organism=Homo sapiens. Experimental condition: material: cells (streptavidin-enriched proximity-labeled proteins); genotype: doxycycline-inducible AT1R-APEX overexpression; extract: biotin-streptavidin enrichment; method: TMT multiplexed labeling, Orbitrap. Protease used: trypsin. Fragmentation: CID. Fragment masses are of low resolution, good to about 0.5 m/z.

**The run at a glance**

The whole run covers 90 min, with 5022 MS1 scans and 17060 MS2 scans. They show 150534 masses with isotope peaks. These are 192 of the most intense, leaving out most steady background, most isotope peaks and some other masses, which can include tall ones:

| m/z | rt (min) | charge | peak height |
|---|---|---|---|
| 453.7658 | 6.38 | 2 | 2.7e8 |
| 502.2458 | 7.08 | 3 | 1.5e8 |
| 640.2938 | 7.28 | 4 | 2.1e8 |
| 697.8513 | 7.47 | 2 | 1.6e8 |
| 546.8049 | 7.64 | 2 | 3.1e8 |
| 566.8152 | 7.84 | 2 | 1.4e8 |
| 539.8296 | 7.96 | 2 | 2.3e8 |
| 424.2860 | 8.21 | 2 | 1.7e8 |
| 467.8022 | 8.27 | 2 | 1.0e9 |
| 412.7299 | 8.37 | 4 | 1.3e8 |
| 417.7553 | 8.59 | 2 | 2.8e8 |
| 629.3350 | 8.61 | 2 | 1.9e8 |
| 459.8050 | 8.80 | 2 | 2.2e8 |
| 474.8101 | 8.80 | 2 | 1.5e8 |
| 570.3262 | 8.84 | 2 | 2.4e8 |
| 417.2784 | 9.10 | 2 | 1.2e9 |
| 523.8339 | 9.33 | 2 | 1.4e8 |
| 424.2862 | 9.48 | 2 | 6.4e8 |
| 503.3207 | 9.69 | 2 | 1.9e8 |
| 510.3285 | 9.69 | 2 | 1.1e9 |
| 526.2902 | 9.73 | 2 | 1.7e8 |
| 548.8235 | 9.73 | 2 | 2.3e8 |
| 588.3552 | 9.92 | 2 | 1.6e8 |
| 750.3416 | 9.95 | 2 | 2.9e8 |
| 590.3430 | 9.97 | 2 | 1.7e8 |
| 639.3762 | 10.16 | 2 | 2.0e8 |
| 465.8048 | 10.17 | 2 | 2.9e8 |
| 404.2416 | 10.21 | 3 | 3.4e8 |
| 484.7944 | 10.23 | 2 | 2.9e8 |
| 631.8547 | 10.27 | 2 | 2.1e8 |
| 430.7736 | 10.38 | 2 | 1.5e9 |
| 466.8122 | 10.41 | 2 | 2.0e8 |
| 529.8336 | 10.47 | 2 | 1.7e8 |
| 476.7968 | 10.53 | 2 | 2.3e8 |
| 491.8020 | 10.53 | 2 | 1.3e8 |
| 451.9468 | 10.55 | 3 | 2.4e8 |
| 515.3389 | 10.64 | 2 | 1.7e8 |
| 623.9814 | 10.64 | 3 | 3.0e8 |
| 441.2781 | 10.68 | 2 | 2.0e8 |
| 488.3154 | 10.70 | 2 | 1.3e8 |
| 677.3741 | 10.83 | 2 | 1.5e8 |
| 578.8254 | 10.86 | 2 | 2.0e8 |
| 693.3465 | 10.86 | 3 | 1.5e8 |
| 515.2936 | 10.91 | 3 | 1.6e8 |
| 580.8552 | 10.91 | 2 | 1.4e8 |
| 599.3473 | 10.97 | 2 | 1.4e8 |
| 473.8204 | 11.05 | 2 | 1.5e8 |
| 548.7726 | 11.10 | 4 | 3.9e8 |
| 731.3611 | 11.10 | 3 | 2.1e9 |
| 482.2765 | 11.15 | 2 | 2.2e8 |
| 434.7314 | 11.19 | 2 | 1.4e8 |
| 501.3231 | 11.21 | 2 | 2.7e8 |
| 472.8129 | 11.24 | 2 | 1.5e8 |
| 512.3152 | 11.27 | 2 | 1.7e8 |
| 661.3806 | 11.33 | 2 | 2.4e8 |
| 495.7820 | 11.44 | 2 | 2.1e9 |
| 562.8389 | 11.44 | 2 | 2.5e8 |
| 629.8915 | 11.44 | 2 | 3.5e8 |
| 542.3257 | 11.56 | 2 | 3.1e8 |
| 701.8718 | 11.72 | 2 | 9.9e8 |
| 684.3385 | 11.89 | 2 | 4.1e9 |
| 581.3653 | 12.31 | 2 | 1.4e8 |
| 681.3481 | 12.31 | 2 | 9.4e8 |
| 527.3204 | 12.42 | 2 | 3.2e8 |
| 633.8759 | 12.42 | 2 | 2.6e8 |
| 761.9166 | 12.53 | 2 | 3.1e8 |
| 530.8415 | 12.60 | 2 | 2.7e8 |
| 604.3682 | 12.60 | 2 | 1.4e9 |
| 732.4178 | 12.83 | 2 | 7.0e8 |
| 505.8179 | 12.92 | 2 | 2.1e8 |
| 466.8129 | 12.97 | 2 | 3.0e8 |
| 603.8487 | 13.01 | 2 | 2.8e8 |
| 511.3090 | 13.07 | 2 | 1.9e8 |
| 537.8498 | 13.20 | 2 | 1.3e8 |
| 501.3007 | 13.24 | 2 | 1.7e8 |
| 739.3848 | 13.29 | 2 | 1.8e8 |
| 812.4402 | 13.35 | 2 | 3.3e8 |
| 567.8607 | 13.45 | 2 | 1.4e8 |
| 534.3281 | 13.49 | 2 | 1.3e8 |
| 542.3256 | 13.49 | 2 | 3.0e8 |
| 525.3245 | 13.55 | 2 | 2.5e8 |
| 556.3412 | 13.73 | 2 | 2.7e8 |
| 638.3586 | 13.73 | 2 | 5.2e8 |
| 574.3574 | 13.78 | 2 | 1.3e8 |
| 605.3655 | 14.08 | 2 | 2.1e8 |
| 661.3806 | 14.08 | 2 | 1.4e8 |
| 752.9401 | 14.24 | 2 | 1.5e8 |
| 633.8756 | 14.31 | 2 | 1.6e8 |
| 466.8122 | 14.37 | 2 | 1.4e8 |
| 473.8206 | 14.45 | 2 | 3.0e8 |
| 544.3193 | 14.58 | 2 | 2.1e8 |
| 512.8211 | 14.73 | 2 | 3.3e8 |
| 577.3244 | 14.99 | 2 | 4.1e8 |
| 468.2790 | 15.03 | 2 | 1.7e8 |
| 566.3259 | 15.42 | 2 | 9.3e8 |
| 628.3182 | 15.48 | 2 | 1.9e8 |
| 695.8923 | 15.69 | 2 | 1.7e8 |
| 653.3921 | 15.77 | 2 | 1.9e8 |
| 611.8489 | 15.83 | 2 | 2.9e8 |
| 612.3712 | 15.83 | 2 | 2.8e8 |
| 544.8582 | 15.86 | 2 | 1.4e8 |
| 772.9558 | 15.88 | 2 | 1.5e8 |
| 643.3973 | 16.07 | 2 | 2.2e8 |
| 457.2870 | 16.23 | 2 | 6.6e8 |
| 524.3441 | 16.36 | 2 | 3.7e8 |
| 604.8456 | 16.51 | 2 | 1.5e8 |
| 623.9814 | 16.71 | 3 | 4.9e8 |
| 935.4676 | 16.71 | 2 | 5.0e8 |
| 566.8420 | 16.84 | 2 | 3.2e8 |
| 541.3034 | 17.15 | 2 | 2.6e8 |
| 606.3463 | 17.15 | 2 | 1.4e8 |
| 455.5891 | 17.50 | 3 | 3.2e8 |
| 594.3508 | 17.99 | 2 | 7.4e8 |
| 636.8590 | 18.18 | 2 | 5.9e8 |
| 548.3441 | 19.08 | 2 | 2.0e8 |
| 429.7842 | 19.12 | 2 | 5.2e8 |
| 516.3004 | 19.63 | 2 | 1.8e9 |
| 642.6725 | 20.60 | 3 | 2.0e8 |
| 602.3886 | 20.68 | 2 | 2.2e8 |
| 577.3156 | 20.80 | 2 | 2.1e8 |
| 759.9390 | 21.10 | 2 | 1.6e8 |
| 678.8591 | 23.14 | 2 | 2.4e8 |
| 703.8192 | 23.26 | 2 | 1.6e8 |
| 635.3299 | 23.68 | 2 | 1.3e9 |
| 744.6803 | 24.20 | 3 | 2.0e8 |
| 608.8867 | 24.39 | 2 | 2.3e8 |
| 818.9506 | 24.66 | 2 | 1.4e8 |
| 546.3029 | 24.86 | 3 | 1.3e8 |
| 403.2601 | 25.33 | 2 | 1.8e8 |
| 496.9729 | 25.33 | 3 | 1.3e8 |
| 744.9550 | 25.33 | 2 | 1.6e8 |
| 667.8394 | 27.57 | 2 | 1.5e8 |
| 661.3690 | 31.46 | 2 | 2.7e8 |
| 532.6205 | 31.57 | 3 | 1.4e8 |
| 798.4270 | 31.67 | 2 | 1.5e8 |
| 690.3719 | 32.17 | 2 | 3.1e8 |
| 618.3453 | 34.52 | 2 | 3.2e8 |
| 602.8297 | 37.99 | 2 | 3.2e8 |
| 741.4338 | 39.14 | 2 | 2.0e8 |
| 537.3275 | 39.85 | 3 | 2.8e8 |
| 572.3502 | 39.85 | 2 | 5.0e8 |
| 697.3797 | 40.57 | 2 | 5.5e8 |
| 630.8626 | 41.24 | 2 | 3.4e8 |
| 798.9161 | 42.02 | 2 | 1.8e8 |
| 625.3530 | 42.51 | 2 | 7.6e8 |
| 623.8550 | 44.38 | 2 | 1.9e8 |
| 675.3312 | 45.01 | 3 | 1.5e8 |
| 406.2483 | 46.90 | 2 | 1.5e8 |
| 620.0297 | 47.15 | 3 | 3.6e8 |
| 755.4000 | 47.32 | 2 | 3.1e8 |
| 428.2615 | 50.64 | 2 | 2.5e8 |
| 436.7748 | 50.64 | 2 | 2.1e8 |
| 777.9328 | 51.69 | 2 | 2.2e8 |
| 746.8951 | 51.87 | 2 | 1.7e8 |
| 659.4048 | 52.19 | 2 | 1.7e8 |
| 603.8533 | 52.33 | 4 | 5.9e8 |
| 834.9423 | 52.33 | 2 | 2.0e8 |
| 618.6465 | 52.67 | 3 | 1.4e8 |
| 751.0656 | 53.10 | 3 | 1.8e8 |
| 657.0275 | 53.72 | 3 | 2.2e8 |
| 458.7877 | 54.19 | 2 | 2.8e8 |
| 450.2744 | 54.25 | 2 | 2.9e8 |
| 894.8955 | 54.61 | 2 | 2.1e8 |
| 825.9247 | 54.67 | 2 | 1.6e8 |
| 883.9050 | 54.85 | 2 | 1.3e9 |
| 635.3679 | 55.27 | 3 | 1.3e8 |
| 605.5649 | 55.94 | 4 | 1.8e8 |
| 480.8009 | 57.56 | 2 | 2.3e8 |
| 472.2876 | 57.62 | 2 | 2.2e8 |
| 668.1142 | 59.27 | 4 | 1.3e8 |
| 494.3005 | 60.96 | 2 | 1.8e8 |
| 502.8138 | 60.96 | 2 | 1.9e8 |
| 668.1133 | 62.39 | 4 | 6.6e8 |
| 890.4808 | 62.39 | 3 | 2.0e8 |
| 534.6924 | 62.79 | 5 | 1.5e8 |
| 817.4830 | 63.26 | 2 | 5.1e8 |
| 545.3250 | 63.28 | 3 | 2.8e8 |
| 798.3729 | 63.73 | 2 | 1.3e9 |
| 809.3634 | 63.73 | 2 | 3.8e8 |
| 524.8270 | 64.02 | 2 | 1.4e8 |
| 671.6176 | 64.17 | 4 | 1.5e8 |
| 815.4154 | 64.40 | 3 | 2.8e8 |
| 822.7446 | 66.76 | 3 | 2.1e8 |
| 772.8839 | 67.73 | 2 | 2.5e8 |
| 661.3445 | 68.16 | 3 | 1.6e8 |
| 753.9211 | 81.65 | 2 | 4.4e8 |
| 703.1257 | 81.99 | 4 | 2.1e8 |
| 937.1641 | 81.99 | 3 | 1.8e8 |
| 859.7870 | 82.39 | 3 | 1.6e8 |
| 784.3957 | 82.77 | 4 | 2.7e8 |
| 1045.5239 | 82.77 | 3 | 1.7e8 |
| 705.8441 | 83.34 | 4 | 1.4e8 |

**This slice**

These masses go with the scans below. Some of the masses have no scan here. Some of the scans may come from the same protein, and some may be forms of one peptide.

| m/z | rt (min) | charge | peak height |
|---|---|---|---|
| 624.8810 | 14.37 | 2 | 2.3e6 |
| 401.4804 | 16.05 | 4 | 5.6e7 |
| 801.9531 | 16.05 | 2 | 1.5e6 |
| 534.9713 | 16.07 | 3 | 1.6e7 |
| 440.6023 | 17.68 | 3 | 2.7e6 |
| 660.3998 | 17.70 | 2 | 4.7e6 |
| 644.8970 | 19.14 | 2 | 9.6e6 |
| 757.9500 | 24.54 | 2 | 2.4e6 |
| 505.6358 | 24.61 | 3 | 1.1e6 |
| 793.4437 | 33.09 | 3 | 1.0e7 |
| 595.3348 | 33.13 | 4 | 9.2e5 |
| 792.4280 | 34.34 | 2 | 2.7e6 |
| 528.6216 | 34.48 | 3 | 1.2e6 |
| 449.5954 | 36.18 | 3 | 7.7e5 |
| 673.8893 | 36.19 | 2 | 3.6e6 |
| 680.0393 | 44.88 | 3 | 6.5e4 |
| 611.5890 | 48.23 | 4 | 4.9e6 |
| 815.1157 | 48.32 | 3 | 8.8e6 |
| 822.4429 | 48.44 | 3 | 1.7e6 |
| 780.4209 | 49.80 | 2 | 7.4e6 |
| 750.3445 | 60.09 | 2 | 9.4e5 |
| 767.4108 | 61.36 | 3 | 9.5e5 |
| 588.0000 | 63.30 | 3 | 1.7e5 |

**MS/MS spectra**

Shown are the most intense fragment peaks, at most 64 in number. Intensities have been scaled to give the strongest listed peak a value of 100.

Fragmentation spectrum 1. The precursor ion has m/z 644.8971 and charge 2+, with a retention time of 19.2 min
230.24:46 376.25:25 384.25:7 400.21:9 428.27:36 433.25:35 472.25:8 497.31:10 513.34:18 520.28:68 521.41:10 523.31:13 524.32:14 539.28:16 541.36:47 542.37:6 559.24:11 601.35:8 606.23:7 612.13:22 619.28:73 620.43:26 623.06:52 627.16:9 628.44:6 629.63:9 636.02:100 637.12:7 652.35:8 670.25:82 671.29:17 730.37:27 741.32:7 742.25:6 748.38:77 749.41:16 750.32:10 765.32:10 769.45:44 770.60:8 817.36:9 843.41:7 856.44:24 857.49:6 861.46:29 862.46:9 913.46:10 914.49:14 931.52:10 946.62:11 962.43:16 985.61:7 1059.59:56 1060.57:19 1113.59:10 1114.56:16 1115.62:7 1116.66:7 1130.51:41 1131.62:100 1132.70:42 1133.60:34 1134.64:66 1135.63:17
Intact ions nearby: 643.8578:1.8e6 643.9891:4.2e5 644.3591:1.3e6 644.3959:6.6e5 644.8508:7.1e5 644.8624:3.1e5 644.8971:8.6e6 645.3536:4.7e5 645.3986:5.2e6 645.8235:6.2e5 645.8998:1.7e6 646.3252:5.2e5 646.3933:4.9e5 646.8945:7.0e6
Putative peptide: (tmt)-PTIEVSGK(tmt) 99%
Source protein: Glutathione reductase, mitochondrial (GSR, P00390)
Annotation: y1 at 376.25, a2 at 400.21, b2 at 428.27, y2 at 433.25, a3 at 513.34, y3 at 520.28, y3 iso1 at 521.41, b3-H2O at 523.31, b3-NH3 at 524.32, b3 at 541.36, b3 iso1 at 542.37, y4-H2O at 601.35, y4 at 619.28, y4 iso1 at 620.43, parent-H2O^2 at 636.02, b4-H2O at 652.35, b4 at 670.25, b4 iso1 at 671.29, y5-H2O at 730.37, y5 at 748.38, y5 iso1 at 749.41, b5 at 769.45, b5 iso1 at 770.60, y6-H2O at 843.41, b6 at 856.44, b6 iso1 at 857.49, y6 at 861.46, y6 iso1 at 862.46, b7 at 913.46, y7 at 962.43

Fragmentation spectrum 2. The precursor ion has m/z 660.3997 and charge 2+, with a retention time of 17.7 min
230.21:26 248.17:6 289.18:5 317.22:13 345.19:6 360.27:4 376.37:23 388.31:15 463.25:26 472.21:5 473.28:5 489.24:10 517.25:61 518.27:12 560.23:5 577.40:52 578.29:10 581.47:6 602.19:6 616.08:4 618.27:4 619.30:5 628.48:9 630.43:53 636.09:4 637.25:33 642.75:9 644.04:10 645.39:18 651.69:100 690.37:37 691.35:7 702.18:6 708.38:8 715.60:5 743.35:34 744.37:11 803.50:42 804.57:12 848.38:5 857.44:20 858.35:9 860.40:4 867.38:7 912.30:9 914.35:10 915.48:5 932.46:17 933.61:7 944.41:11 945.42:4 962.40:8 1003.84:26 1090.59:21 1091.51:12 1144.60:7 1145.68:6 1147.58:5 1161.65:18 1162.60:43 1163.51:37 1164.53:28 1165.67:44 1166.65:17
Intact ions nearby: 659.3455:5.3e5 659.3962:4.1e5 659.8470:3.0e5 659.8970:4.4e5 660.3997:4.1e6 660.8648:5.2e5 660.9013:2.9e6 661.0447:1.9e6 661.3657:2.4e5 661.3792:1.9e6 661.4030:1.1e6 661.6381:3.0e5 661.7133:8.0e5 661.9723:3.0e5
Putative peptide: (tmt)-SAELLNSK(tmt) 99%
Source protein: BAR/IMD domain-containing adapter protein 2-like 1 (BAIAP2L1, Q9UHR4)
Annotation: a1 at 289.18, b1 at 317.22, a2 at 360.27, y1 at 376.37, b2 at 388.31, y2 at 463.25, a3 at 489.24, b3 at 517.25, b3 iso1 at 518.27, y3-NH3 at 560.23, y3 at 577.40, y3 iso1 at 578.29, b4 at 630.43, parent-H2O^2 at 651.69, y4 at 690.37, y4 iso1 at 691.35, b5 at 743.35, b5 iso1 at 744.37, y5 at 803.50, y5 iso1 at 804.57, b6 at 857.44, b6 iso1 at 858.35, y6 at 932.46, y6 iso1 at 933.61, b7 at 944.41, b7 iso1 at 945.42

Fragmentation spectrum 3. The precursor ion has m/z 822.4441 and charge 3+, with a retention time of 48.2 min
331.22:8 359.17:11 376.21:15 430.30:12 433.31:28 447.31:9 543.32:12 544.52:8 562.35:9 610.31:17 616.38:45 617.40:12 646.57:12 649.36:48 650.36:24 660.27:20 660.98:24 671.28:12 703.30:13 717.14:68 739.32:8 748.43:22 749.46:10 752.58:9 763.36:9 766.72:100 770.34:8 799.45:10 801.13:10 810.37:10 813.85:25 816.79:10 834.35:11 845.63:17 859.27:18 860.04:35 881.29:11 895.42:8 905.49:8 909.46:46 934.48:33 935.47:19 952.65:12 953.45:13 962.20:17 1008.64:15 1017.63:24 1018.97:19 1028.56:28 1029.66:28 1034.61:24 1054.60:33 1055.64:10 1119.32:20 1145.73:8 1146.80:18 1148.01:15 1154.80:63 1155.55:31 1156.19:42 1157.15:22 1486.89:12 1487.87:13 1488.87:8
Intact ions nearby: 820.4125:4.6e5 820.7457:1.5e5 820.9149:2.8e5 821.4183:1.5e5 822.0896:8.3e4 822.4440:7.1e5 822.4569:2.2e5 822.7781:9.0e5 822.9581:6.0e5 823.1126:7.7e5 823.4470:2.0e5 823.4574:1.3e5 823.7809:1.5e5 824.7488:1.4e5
Putative peptide: unidentified

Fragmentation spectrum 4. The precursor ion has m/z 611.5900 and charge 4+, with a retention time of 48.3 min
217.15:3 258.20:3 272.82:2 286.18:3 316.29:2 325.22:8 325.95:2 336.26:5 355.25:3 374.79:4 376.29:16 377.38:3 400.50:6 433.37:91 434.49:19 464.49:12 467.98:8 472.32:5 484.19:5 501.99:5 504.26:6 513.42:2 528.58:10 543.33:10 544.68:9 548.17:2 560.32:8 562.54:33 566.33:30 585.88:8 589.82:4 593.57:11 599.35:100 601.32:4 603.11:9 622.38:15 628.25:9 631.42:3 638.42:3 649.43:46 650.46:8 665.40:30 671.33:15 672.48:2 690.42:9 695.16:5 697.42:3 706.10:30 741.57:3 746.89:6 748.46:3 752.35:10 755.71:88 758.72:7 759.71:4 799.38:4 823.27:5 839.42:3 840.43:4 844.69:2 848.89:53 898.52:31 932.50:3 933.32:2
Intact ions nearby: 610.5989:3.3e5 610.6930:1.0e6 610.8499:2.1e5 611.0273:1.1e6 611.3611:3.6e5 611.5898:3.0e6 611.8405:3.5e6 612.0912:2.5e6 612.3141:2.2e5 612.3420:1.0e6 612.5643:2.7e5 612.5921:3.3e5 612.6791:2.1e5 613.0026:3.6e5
Putative peptide: (tmt)-EAIQQQQNQLVWVSEGK(tmt) 99%
Source protein: Tight junction protein 1 (TJP1, Q07157)
Annotation: y2^2 at 217.15, y4^2 at 325.22, y5^2 at 374.79, y1 at 376.29, y1 iso1 at 377.38, y2 at 433.37, y2 iso1 at 434.49, b6^2 at 464.49, y6^2 at 467.98, b3 at 543.33, y3 at 562.54, y4-H2O at 631.42, y4 at 649.43, y4 iso1 at 650.46, b4 at 671.33, b4 iso1 at 672.48, y10^2 at 695.16, b10^2 at 706.10, y5 at 748.46, b11^2 at 755.71, b12^2 at 848.89

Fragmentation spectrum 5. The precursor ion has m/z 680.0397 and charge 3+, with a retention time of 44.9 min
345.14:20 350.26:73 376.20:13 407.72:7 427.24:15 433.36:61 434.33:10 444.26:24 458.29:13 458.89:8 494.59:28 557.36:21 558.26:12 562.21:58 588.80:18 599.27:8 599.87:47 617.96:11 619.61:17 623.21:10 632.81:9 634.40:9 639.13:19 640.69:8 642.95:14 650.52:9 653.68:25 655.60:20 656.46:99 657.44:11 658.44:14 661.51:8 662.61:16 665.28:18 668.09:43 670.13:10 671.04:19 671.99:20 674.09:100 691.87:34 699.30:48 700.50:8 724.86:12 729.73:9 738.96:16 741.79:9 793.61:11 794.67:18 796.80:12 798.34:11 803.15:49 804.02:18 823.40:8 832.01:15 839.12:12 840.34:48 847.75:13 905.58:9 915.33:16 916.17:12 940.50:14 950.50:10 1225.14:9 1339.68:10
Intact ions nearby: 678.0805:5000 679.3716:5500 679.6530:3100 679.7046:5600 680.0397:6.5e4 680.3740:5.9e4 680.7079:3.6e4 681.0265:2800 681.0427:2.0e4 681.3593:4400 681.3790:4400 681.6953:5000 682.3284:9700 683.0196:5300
Putative peptide: (tmt)-DVIVPSPWTDHEGK(tmt) 99%
Source protein: Protein aurora borealis (BORA, Q6PGQ7)
Annotation: b1 at 345.14, y4^2 at 350.26, y1 at 376.20, y5^2 at 407.72, y2 at 433.36, y2 iso1 at 434.33, b2 at 444.26, y6^2 at 458.29, b3 at 557.36, y3 or b8^2 at 562.21, y8^2 at 599.87, b4 at 656.46, b4 iso1 at 657.44, b10-H2O^2 at 661.51, parent-H2O^3 at 674.09, y10^2 at 691.87, y4 at 699.30, y4 iso1 at 700.50, b11^2 at 738.96, y11^2 at 741.79, y12^2 at 798.34, b12^2 at 803.15, b13^2 at 832.01, b6 at 840.34, y13^2 at 847.75, y6 at 915.33, b10 at 1339.68

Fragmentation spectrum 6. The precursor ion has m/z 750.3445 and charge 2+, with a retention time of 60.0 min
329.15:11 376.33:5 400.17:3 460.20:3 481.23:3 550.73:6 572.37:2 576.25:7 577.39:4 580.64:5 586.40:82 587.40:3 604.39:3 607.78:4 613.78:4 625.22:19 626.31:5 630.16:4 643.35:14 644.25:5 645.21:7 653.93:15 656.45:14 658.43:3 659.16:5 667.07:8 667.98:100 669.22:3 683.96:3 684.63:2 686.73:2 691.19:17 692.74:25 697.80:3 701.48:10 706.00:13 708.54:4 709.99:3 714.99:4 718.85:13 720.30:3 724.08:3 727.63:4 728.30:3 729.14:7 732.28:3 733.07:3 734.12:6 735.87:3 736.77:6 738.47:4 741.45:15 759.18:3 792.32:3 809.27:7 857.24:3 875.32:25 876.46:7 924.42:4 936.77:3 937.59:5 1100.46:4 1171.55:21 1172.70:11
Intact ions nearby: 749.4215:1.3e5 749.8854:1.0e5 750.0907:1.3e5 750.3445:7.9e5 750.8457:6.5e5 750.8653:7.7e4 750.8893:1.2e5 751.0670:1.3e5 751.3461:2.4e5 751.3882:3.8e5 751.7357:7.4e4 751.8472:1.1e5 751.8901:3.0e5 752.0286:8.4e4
Putative peptide: (tmt)-C(cam)WDPSPQAYF 99%
Source protein: Segment polarity protein dishevelled homolog DVL-2 (DVL2, O14641)
Annotation: y2 at 329.15, y3 at 400.17, b2 at 576.25, y5 at 625.22, y5 iso1 at 626.31, b3 at 691.19, parent-H2O^2 at 741.45, y7-NH3 at 792.32, y7 at 809.27, b5-H2O at 857.24, b5 at 875.32, b5 iso1 at 876.46, y8 at 924.42, b7 at 1100.46, b8 at 1171.55, b8 iso1 at 1172.70

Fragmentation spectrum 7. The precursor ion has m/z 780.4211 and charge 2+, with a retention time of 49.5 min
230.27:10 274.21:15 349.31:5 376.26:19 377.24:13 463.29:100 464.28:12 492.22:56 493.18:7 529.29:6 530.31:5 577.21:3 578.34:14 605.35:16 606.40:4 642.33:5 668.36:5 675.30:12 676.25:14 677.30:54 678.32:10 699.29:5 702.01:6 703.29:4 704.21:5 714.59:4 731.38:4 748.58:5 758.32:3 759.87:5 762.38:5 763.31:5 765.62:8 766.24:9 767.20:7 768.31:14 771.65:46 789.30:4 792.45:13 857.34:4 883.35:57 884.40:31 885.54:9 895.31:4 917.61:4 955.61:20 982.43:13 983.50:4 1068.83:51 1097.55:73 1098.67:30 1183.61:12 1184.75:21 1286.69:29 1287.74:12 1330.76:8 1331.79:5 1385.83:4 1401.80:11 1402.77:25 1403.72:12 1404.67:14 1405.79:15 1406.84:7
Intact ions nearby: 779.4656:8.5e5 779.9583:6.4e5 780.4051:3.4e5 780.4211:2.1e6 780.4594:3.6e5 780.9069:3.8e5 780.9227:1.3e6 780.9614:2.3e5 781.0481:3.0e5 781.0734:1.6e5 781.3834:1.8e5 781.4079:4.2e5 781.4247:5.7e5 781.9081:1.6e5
Putative peptide: (tmt)-FDLYDVDSK(tmt) 99%
Source protein: Copine-8 (CPNE8, Q86YQ8) (or a close relative)
Annotation: a1 at 349.31, y1 at 376.26, b1 at 377.24, y2 at 463.29, b2 at 492.22, b2 iso1 at 493.18, a3 at 577.21, y3 at 578.34, b3 at 605.35, b3 iso1 at 606.40, y4 at 677.30, y4 iso1 at 678.32, b4 at 768.31, parent-H2O^2 at 771.65, y5 at 792.45, b5 at 883.35, b5 iso1 at 884.40, y6 at 955.61, b6 at 982.43, b6 iso1 at 983.50, b7 at 1097.55, b7 iso1 at 1098.67, y8 at 1183.61

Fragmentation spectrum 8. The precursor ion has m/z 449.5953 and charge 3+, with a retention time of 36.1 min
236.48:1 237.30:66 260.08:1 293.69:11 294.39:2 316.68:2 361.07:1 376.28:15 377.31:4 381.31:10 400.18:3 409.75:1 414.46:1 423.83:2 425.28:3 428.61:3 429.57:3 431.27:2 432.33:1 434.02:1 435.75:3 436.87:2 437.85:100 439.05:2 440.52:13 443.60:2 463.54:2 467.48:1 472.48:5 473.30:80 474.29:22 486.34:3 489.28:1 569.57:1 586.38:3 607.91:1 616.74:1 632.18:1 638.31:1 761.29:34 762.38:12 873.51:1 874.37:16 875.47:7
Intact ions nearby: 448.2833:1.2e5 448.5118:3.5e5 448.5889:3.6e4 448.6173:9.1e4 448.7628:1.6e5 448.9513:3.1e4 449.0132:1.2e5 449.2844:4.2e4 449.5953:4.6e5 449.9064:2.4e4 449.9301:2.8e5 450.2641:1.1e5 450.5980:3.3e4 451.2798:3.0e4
Putative peptide: (tmt)-SEWELPK(tmt) 98%
Source protein: Rho GTPase-activating protein 12 (ARHGAP12, Q8IWW6)
Annotation: y2^2 at 237.30, y3^2 at 293.69, b3^2 at 316.68, y1 at 376.28, y1 iso1 at 377.31, b4^2 at 381.31, b5-H2O^2 at 428.61, b5^2 at 437.85, y2 at 473.30, y2 iso1 at 474.29, b6^2 at 486.34, y3 at 586.38, b4 at 761.29, b4 iso1 at 762.38, b5 at 874.37, b5 iso1 at 875.47

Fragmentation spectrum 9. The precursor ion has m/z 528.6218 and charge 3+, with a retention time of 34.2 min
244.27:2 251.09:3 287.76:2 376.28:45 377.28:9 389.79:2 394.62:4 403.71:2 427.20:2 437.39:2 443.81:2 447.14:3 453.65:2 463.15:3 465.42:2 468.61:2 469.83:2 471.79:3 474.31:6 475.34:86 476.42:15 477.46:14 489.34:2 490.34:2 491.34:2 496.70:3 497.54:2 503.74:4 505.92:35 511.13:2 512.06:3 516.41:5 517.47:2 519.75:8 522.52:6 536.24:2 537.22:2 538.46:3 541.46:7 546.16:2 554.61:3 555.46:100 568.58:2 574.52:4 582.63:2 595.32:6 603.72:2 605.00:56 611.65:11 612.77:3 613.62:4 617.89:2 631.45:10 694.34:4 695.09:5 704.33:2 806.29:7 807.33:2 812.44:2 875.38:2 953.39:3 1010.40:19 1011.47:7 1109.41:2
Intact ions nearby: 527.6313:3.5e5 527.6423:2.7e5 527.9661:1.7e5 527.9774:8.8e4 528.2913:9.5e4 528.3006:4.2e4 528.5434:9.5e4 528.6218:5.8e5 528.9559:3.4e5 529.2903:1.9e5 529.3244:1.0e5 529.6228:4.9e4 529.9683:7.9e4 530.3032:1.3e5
Putative peptide: (tmt)-SMDQDFGVVK(tmt) 99%
Source protein: Segment polarity protein dishevelled homolog DVL-2 (DVL2, O14641) (or a close relative)
Annotation: y3^2 at 287.76, y1 at 376.28, y1 iso1 at 377.28, y5^2 at 389.79, y2 at 475.34, y2 iso1 at 476.42, b7^2 at 505.92, b8^2 at 555.46, y3 at 574.52, b9^2 at 605.00, y4 at 631.45, b5 at 806.29, b5 iso1 at 807.33, b6 at 953.39, b7 at 1010.40, b7 iso1 at 1011.47

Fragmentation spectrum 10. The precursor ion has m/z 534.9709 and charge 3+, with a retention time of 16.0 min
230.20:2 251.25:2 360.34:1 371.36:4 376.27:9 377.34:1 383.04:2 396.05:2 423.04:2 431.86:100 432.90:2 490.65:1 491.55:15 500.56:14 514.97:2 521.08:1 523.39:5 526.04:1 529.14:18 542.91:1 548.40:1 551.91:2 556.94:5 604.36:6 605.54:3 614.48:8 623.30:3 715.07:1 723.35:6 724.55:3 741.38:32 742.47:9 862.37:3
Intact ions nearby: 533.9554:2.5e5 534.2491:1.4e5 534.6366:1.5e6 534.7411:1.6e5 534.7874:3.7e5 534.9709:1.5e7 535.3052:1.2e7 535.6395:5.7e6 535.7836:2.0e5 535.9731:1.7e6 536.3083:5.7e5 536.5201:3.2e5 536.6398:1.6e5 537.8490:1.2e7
Putative peptide: (tmt)-RDFVDHLDK(tmt) 99%
Source protein: Beta-arrestin-2 (ARRB2, P32121)
Annotation: b2^2 at 251.25, y4^2 at 371.36, y1 at 376.27, y1 iso1 at 377.34, b5^2 at 431.86, b6-H2O^2 or b6-NH3^2 at 491.55, b6^2 at 500.56, parent-H2O^3 at 529.14, y7^2 at 551.91, b7^2 at 556.94, y3 at 604.36, y3 iso1 at 605.54, b8^2 at 614.48, y4-H2O at 723.35, y4-H2O iso1 at 724.55, y4 at 741.38, y4 iso1 at 742.47, b5 at 862.37

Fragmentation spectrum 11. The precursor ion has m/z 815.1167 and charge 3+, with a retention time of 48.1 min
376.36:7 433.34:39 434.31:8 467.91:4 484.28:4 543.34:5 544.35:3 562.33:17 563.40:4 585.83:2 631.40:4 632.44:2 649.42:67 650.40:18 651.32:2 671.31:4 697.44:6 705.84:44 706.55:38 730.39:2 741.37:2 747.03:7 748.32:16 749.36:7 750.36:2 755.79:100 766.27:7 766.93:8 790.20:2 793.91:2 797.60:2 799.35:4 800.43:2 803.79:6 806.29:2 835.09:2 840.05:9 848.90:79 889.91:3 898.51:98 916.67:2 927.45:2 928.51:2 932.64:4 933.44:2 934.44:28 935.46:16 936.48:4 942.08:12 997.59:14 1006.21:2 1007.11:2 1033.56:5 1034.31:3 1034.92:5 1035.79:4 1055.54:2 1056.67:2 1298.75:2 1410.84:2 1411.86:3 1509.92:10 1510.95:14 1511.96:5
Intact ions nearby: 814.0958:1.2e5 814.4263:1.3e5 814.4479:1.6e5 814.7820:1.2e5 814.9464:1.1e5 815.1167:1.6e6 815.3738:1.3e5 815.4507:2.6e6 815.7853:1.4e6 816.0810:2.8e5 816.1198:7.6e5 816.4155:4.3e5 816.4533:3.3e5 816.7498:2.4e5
The same neutral mass as scan 4, at another charge and at about the same time. The peaks in common include that scan's b11^2, b12^2, y1, y2, y3, y4, y5 and y6^2.
Putative peptide: (tmt)-EAIQQQQNQLVWVSEGK(tmt) 99%
Source protein: Tight junction protein 1 (TJP1, Q07157)
Annotation: y1 at 376.36, y2 at 433.34, y2 iso1 at 434.31, y6^2 at 467.91, b3 at 543.34, y3 at 562.33, y3 iso1 at 563.40, y4-H2O at 631.40, y4-H2O iso1 at 632.44, y4 at 649.42, y4 iso1 at 650.40, b4 at 671.31, b10^2 at 705.84, y5 at 748.32, y5 iso1 at 749.36, b11^2 at 755.79, b5 at 799.35, b5 iso1 at 800.43, b12^2 at 848.90, b6 at 927.45, b14-H2O^2 at 932.64, y6 at 934.44, y6 iso1 at 935.46, b15^2 at 1006.21, y7 at 1033.56, b7 at 1055.54, b10 at 1410.84, b11 at 1509.92

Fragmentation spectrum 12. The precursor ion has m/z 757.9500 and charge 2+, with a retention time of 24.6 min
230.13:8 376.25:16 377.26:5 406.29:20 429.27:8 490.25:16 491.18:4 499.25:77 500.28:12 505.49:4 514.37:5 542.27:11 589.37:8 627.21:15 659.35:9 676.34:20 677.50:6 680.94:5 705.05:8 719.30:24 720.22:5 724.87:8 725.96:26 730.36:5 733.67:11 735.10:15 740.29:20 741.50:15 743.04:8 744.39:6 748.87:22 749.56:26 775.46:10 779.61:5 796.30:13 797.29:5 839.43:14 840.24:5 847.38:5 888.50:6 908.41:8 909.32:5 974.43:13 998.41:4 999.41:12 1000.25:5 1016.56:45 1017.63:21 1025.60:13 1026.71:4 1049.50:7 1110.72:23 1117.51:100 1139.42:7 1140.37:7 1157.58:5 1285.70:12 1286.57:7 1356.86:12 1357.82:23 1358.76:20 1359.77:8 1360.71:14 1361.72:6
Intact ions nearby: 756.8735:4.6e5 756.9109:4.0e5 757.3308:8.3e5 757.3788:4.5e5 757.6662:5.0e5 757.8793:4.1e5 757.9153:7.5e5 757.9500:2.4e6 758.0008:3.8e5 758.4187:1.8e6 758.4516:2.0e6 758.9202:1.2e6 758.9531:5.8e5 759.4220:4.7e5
Putative peptide: (tmt)-PGDQLVSVNK(tmt) 99%
Source protein: Syntaxin-binding protein 4 (STXBP4, Q6ZWJ1)
Annotation: y1 at 376.25, y1 iso1 at 377.26, y2 at 490.25, y2 iso1 at 491.18, b3 at 499.25, b3 iso1 at 500.28, y3 at 589.37, b4 at 627.21, y4-NH3 at 659.35, y4 at 676.34, y4 iso1 at 677.50, b5 at 740.29, parent-H2O^2 at 748.87, y5 at 775.46, b6 at 839.43, b6 iso1 at 840.24, y6 at 888.50, b7-H2O at 908.41, b7-H2O iso1 at 909.32, y7 at 1016.56, y7 iso1 at 1017.63, b8 at 1025.60, b8 iso1 at 1026.71, b9 at 1139.42, b9 iso1 at 1140.37

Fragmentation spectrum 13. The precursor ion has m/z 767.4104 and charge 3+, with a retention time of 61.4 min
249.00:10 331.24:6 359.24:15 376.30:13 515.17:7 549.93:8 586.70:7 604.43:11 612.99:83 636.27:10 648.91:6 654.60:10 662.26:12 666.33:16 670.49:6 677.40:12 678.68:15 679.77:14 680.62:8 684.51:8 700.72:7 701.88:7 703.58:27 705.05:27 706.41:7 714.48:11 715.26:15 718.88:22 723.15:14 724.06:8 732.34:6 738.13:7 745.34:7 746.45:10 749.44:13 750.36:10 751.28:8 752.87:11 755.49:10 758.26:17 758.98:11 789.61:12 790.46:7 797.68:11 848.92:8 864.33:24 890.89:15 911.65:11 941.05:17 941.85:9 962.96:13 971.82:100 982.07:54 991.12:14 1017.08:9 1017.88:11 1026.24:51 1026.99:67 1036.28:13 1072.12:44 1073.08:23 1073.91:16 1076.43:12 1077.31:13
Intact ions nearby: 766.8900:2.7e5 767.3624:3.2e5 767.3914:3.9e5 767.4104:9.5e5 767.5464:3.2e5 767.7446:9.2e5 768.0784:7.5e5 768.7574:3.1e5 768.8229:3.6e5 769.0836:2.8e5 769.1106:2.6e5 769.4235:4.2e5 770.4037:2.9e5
Putative peptide: unidentified

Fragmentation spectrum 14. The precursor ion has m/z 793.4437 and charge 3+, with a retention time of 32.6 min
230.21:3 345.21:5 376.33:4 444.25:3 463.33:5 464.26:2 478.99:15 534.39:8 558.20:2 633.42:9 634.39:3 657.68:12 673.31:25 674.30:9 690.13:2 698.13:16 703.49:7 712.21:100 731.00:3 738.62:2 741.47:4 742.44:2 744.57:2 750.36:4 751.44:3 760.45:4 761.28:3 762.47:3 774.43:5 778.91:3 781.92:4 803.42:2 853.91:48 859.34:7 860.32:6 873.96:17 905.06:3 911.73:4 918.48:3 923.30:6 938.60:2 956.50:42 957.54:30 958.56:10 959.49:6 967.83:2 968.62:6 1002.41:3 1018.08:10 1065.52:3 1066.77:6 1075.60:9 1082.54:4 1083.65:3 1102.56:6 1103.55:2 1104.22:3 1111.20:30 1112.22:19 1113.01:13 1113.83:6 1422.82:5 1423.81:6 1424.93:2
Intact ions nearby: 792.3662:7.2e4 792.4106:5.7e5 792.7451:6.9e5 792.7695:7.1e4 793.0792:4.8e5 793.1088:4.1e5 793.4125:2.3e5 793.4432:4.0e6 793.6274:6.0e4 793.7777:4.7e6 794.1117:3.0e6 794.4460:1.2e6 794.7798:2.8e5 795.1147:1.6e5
Putative peptide: (tmt)-DVNDTGSFK(tmt)PPEVASK(tmt) 99%
Source protein: Tight junction protein 1 (TJP1, Q07157)
Annotation: b1 at 345.21, y1 at 376.33, b2 at 444.25, y2 at 463.33, y2 iso1 at 464.26, y7^2 at 478.99, y3 at 534.39, b3 at 558.20, y4 at 633.42, y4 iso1 at 634.39, y8^2 at 657.68, b4 at 673.31, b4 iso1 at 674.30, b9^2 at 712.21, y9^2 at 731.00, b10^2 at 760.45, y12^2 at 853.91, b12^2 at 873.96, b7 at 918.48, y7 at 956.50, y7 iso1 at 957.54, b8 at 1065.52, b9 at 1422.82

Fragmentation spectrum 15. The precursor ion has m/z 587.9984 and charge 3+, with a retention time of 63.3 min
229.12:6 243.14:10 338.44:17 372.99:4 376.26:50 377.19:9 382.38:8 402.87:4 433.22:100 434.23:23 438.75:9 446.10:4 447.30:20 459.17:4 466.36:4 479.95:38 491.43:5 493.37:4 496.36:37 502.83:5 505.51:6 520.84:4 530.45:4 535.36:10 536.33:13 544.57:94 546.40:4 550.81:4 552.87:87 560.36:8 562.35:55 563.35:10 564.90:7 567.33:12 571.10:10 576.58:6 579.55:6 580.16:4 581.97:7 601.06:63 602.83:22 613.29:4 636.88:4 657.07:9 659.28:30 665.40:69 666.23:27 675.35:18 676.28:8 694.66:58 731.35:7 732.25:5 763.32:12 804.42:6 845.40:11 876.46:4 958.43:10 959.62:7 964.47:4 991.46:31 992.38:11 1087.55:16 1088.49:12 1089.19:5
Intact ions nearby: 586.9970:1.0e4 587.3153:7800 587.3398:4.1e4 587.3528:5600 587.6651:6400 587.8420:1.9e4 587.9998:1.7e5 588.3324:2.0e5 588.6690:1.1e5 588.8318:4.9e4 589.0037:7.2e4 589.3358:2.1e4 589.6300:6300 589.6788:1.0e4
Putative peptide: (tmt)-DLLC(cam)NLELEGK(tmt) 99%
Source protein: Centromere-associated protein E (CENPE, Q02224)
Annotation: y4^2 at 338.44, y1 at 376.26, y1 iso1 at 377.19, y5^2 at 402.87, y2 at 433.22, y2 iso1 at 434.23, y6^2 at 459.17, b6^2 at 479.95, b7-H2O^2 at 535.36, b7^2 at 544.57, y3 at 562.35, y3 iso1 at 563.35, b8^2 at 601.06, b9^2 at 665.40, y4 at 675.35, y4 iso1 at 676.28, b4 at 731.35, y5 at 804.42, b5 at 845.40, b6 at 958.43, b6 iso1 at 959.62, b7 at 1087.55, b7 iso1 at 1088.49

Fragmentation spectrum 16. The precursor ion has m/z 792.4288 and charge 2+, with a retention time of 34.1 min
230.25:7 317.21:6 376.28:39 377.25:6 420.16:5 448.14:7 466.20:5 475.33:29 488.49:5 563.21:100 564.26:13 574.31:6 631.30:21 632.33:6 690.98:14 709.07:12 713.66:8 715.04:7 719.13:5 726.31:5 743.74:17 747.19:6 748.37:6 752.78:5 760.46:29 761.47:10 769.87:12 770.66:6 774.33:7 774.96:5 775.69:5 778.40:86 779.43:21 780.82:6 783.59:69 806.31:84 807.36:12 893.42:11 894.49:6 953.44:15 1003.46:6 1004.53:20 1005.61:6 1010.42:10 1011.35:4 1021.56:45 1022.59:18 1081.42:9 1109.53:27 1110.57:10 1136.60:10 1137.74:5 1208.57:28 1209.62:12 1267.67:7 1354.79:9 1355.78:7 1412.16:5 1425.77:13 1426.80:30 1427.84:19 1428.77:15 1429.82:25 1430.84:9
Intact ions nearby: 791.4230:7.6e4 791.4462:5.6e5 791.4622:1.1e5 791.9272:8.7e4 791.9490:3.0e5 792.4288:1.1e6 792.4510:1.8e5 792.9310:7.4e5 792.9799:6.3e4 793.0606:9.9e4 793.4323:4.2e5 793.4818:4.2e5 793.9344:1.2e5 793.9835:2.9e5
The same neutral mass as scan 9, at another charge and at about the same time. The peaks in common include that scan's b5, b6, b7, y1, y2, y3 and y4.
Putative peptide: (tmt)-SMDQDFGVVK(tmt) 99%
Source protein: Segment polarity protein dishevelled homolog DVL-2 (DVL2, O14641) (or a close relative)
Annotation: b1 at 317.21, y1 at 376.28, y1 iso1 at 377.25, a2 at 420.16, b2 at 448.14, y2 at 475.33, b3 at 563.21, b3 iso1 at 564.26, y3 at 574.31, y4 at 631.30, y4 iso1 at 632.33, y5-H2O at 760.46, y5 at 778.40, y5 iso1 at 779.43, parent-H2O^2 at 783.59, b5 at 806.31, b5 iso1 at 807.36, y6 at 893.42, y6 iso1 at 894.49, b6 at 953.44, y7-H2O at 1003.46, y7-NH3 at 1004.53, y7-NH3 iso1 at 1005.61, b7 at 1010.42, b7 iso1 at 1011.35, y7 at 1021.56, y7 iso1 at 1022.59, b8 at 1109.53, b8 iso1 at 1110.57, y8 at 1136.60, y8 iso1 at 1137.74, b9 at 1208.57, b9 iso1 at 1209.62, y9 at 1267.67

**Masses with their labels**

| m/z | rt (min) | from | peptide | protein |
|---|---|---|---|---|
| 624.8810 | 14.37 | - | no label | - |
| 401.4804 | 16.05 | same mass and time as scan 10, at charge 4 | (tmt)-RDFVDHLDK(tmt) | ARRB2 |
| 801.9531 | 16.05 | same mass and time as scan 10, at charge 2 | (tmt)-RDFVDHLDK(tmt) | ARRB2 |
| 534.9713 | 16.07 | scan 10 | (tmt)-RDFVDHLDK(tmt) | ARRB2 |
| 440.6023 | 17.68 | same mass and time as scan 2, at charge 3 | (tmt)-SAELLNSK(tmt) | BAIAP2L1 |
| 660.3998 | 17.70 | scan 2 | (tmt)-SAELLNSK(tmt) | BAIAP2L1 |
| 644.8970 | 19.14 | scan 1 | (tmt)-PTIEVSGK(tmt) | GSR |
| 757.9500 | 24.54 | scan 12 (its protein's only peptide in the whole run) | (tmt)-PGDQLVSVNK(tmt) | STXBP4 (rests on one peptide) |
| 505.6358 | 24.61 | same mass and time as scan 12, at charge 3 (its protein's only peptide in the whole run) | (tmt)-PGDQLVSVNK(tmt) | STXBP4 (rests on one peptide) |
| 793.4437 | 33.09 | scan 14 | (tmt)-DVNDTGSFK(tmt)PPEVASK(tmt) | TJP1 |
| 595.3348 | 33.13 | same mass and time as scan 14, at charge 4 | (tmt)-DVNDTGSFK(tmt)PPEVASK(tmt) | TJP1 |
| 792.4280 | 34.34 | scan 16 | (tmt)-SMDQDFGVVK(tmt) | DVL2 (or a close relative) |
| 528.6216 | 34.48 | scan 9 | (tmt)-SMDQDFGVVK(tmt) | DVL2 (or a close relative) |
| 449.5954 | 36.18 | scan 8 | (tmt)-SEWELPK(tmt) | ARHGAP12 |
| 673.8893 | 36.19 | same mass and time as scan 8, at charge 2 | (tmt)-SEWELPK(tmt) | ARHGAP12 |
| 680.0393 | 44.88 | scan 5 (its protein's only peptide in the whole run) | (tmt)-DVIVPSPWTDHEGK(tmt) | BORA (rests on one peptide) |
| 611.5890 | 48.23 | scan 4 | (tmt)-EAIQQQQNQLVWVSEGK(tmt) | TJP1 |
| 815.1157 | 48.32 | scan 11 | (tmt)-EAIQQQQNQLVWVSEGK(tmt) | TJP1 |
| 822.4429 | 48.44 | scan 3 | no label | - |
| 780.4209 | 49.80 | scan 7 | (tmt)-FDLYDVDSK(tmt) | CPNE8 (or a close relative) |
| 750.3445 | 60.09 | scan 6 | (tmt)-C(cam)WDPSPQAYF | DVL2 |
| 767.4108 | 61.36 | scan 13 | no label | - |
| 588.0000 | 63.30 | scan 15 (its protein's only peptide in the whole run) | (tmt)-DLLC(cam)NLELEGK(tmt) | CENPE (rests on one peptide) |

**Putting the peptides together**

- Scans 4, 11 and 14: 2 peptides of Tight junction protein 1 (TJP1, Q07157). These scans cover residues 788-804 and 1284-1299 of its 1748 residues.
- Scans 6, 9 and 16: 2 peptides of Segment polarity protein dishevelled homolog DVL-2 (DVL2, O14641). These scans cover residues 59-68 and 354-363 of its 736 residues. 1 of the peptides could also come from a close relative.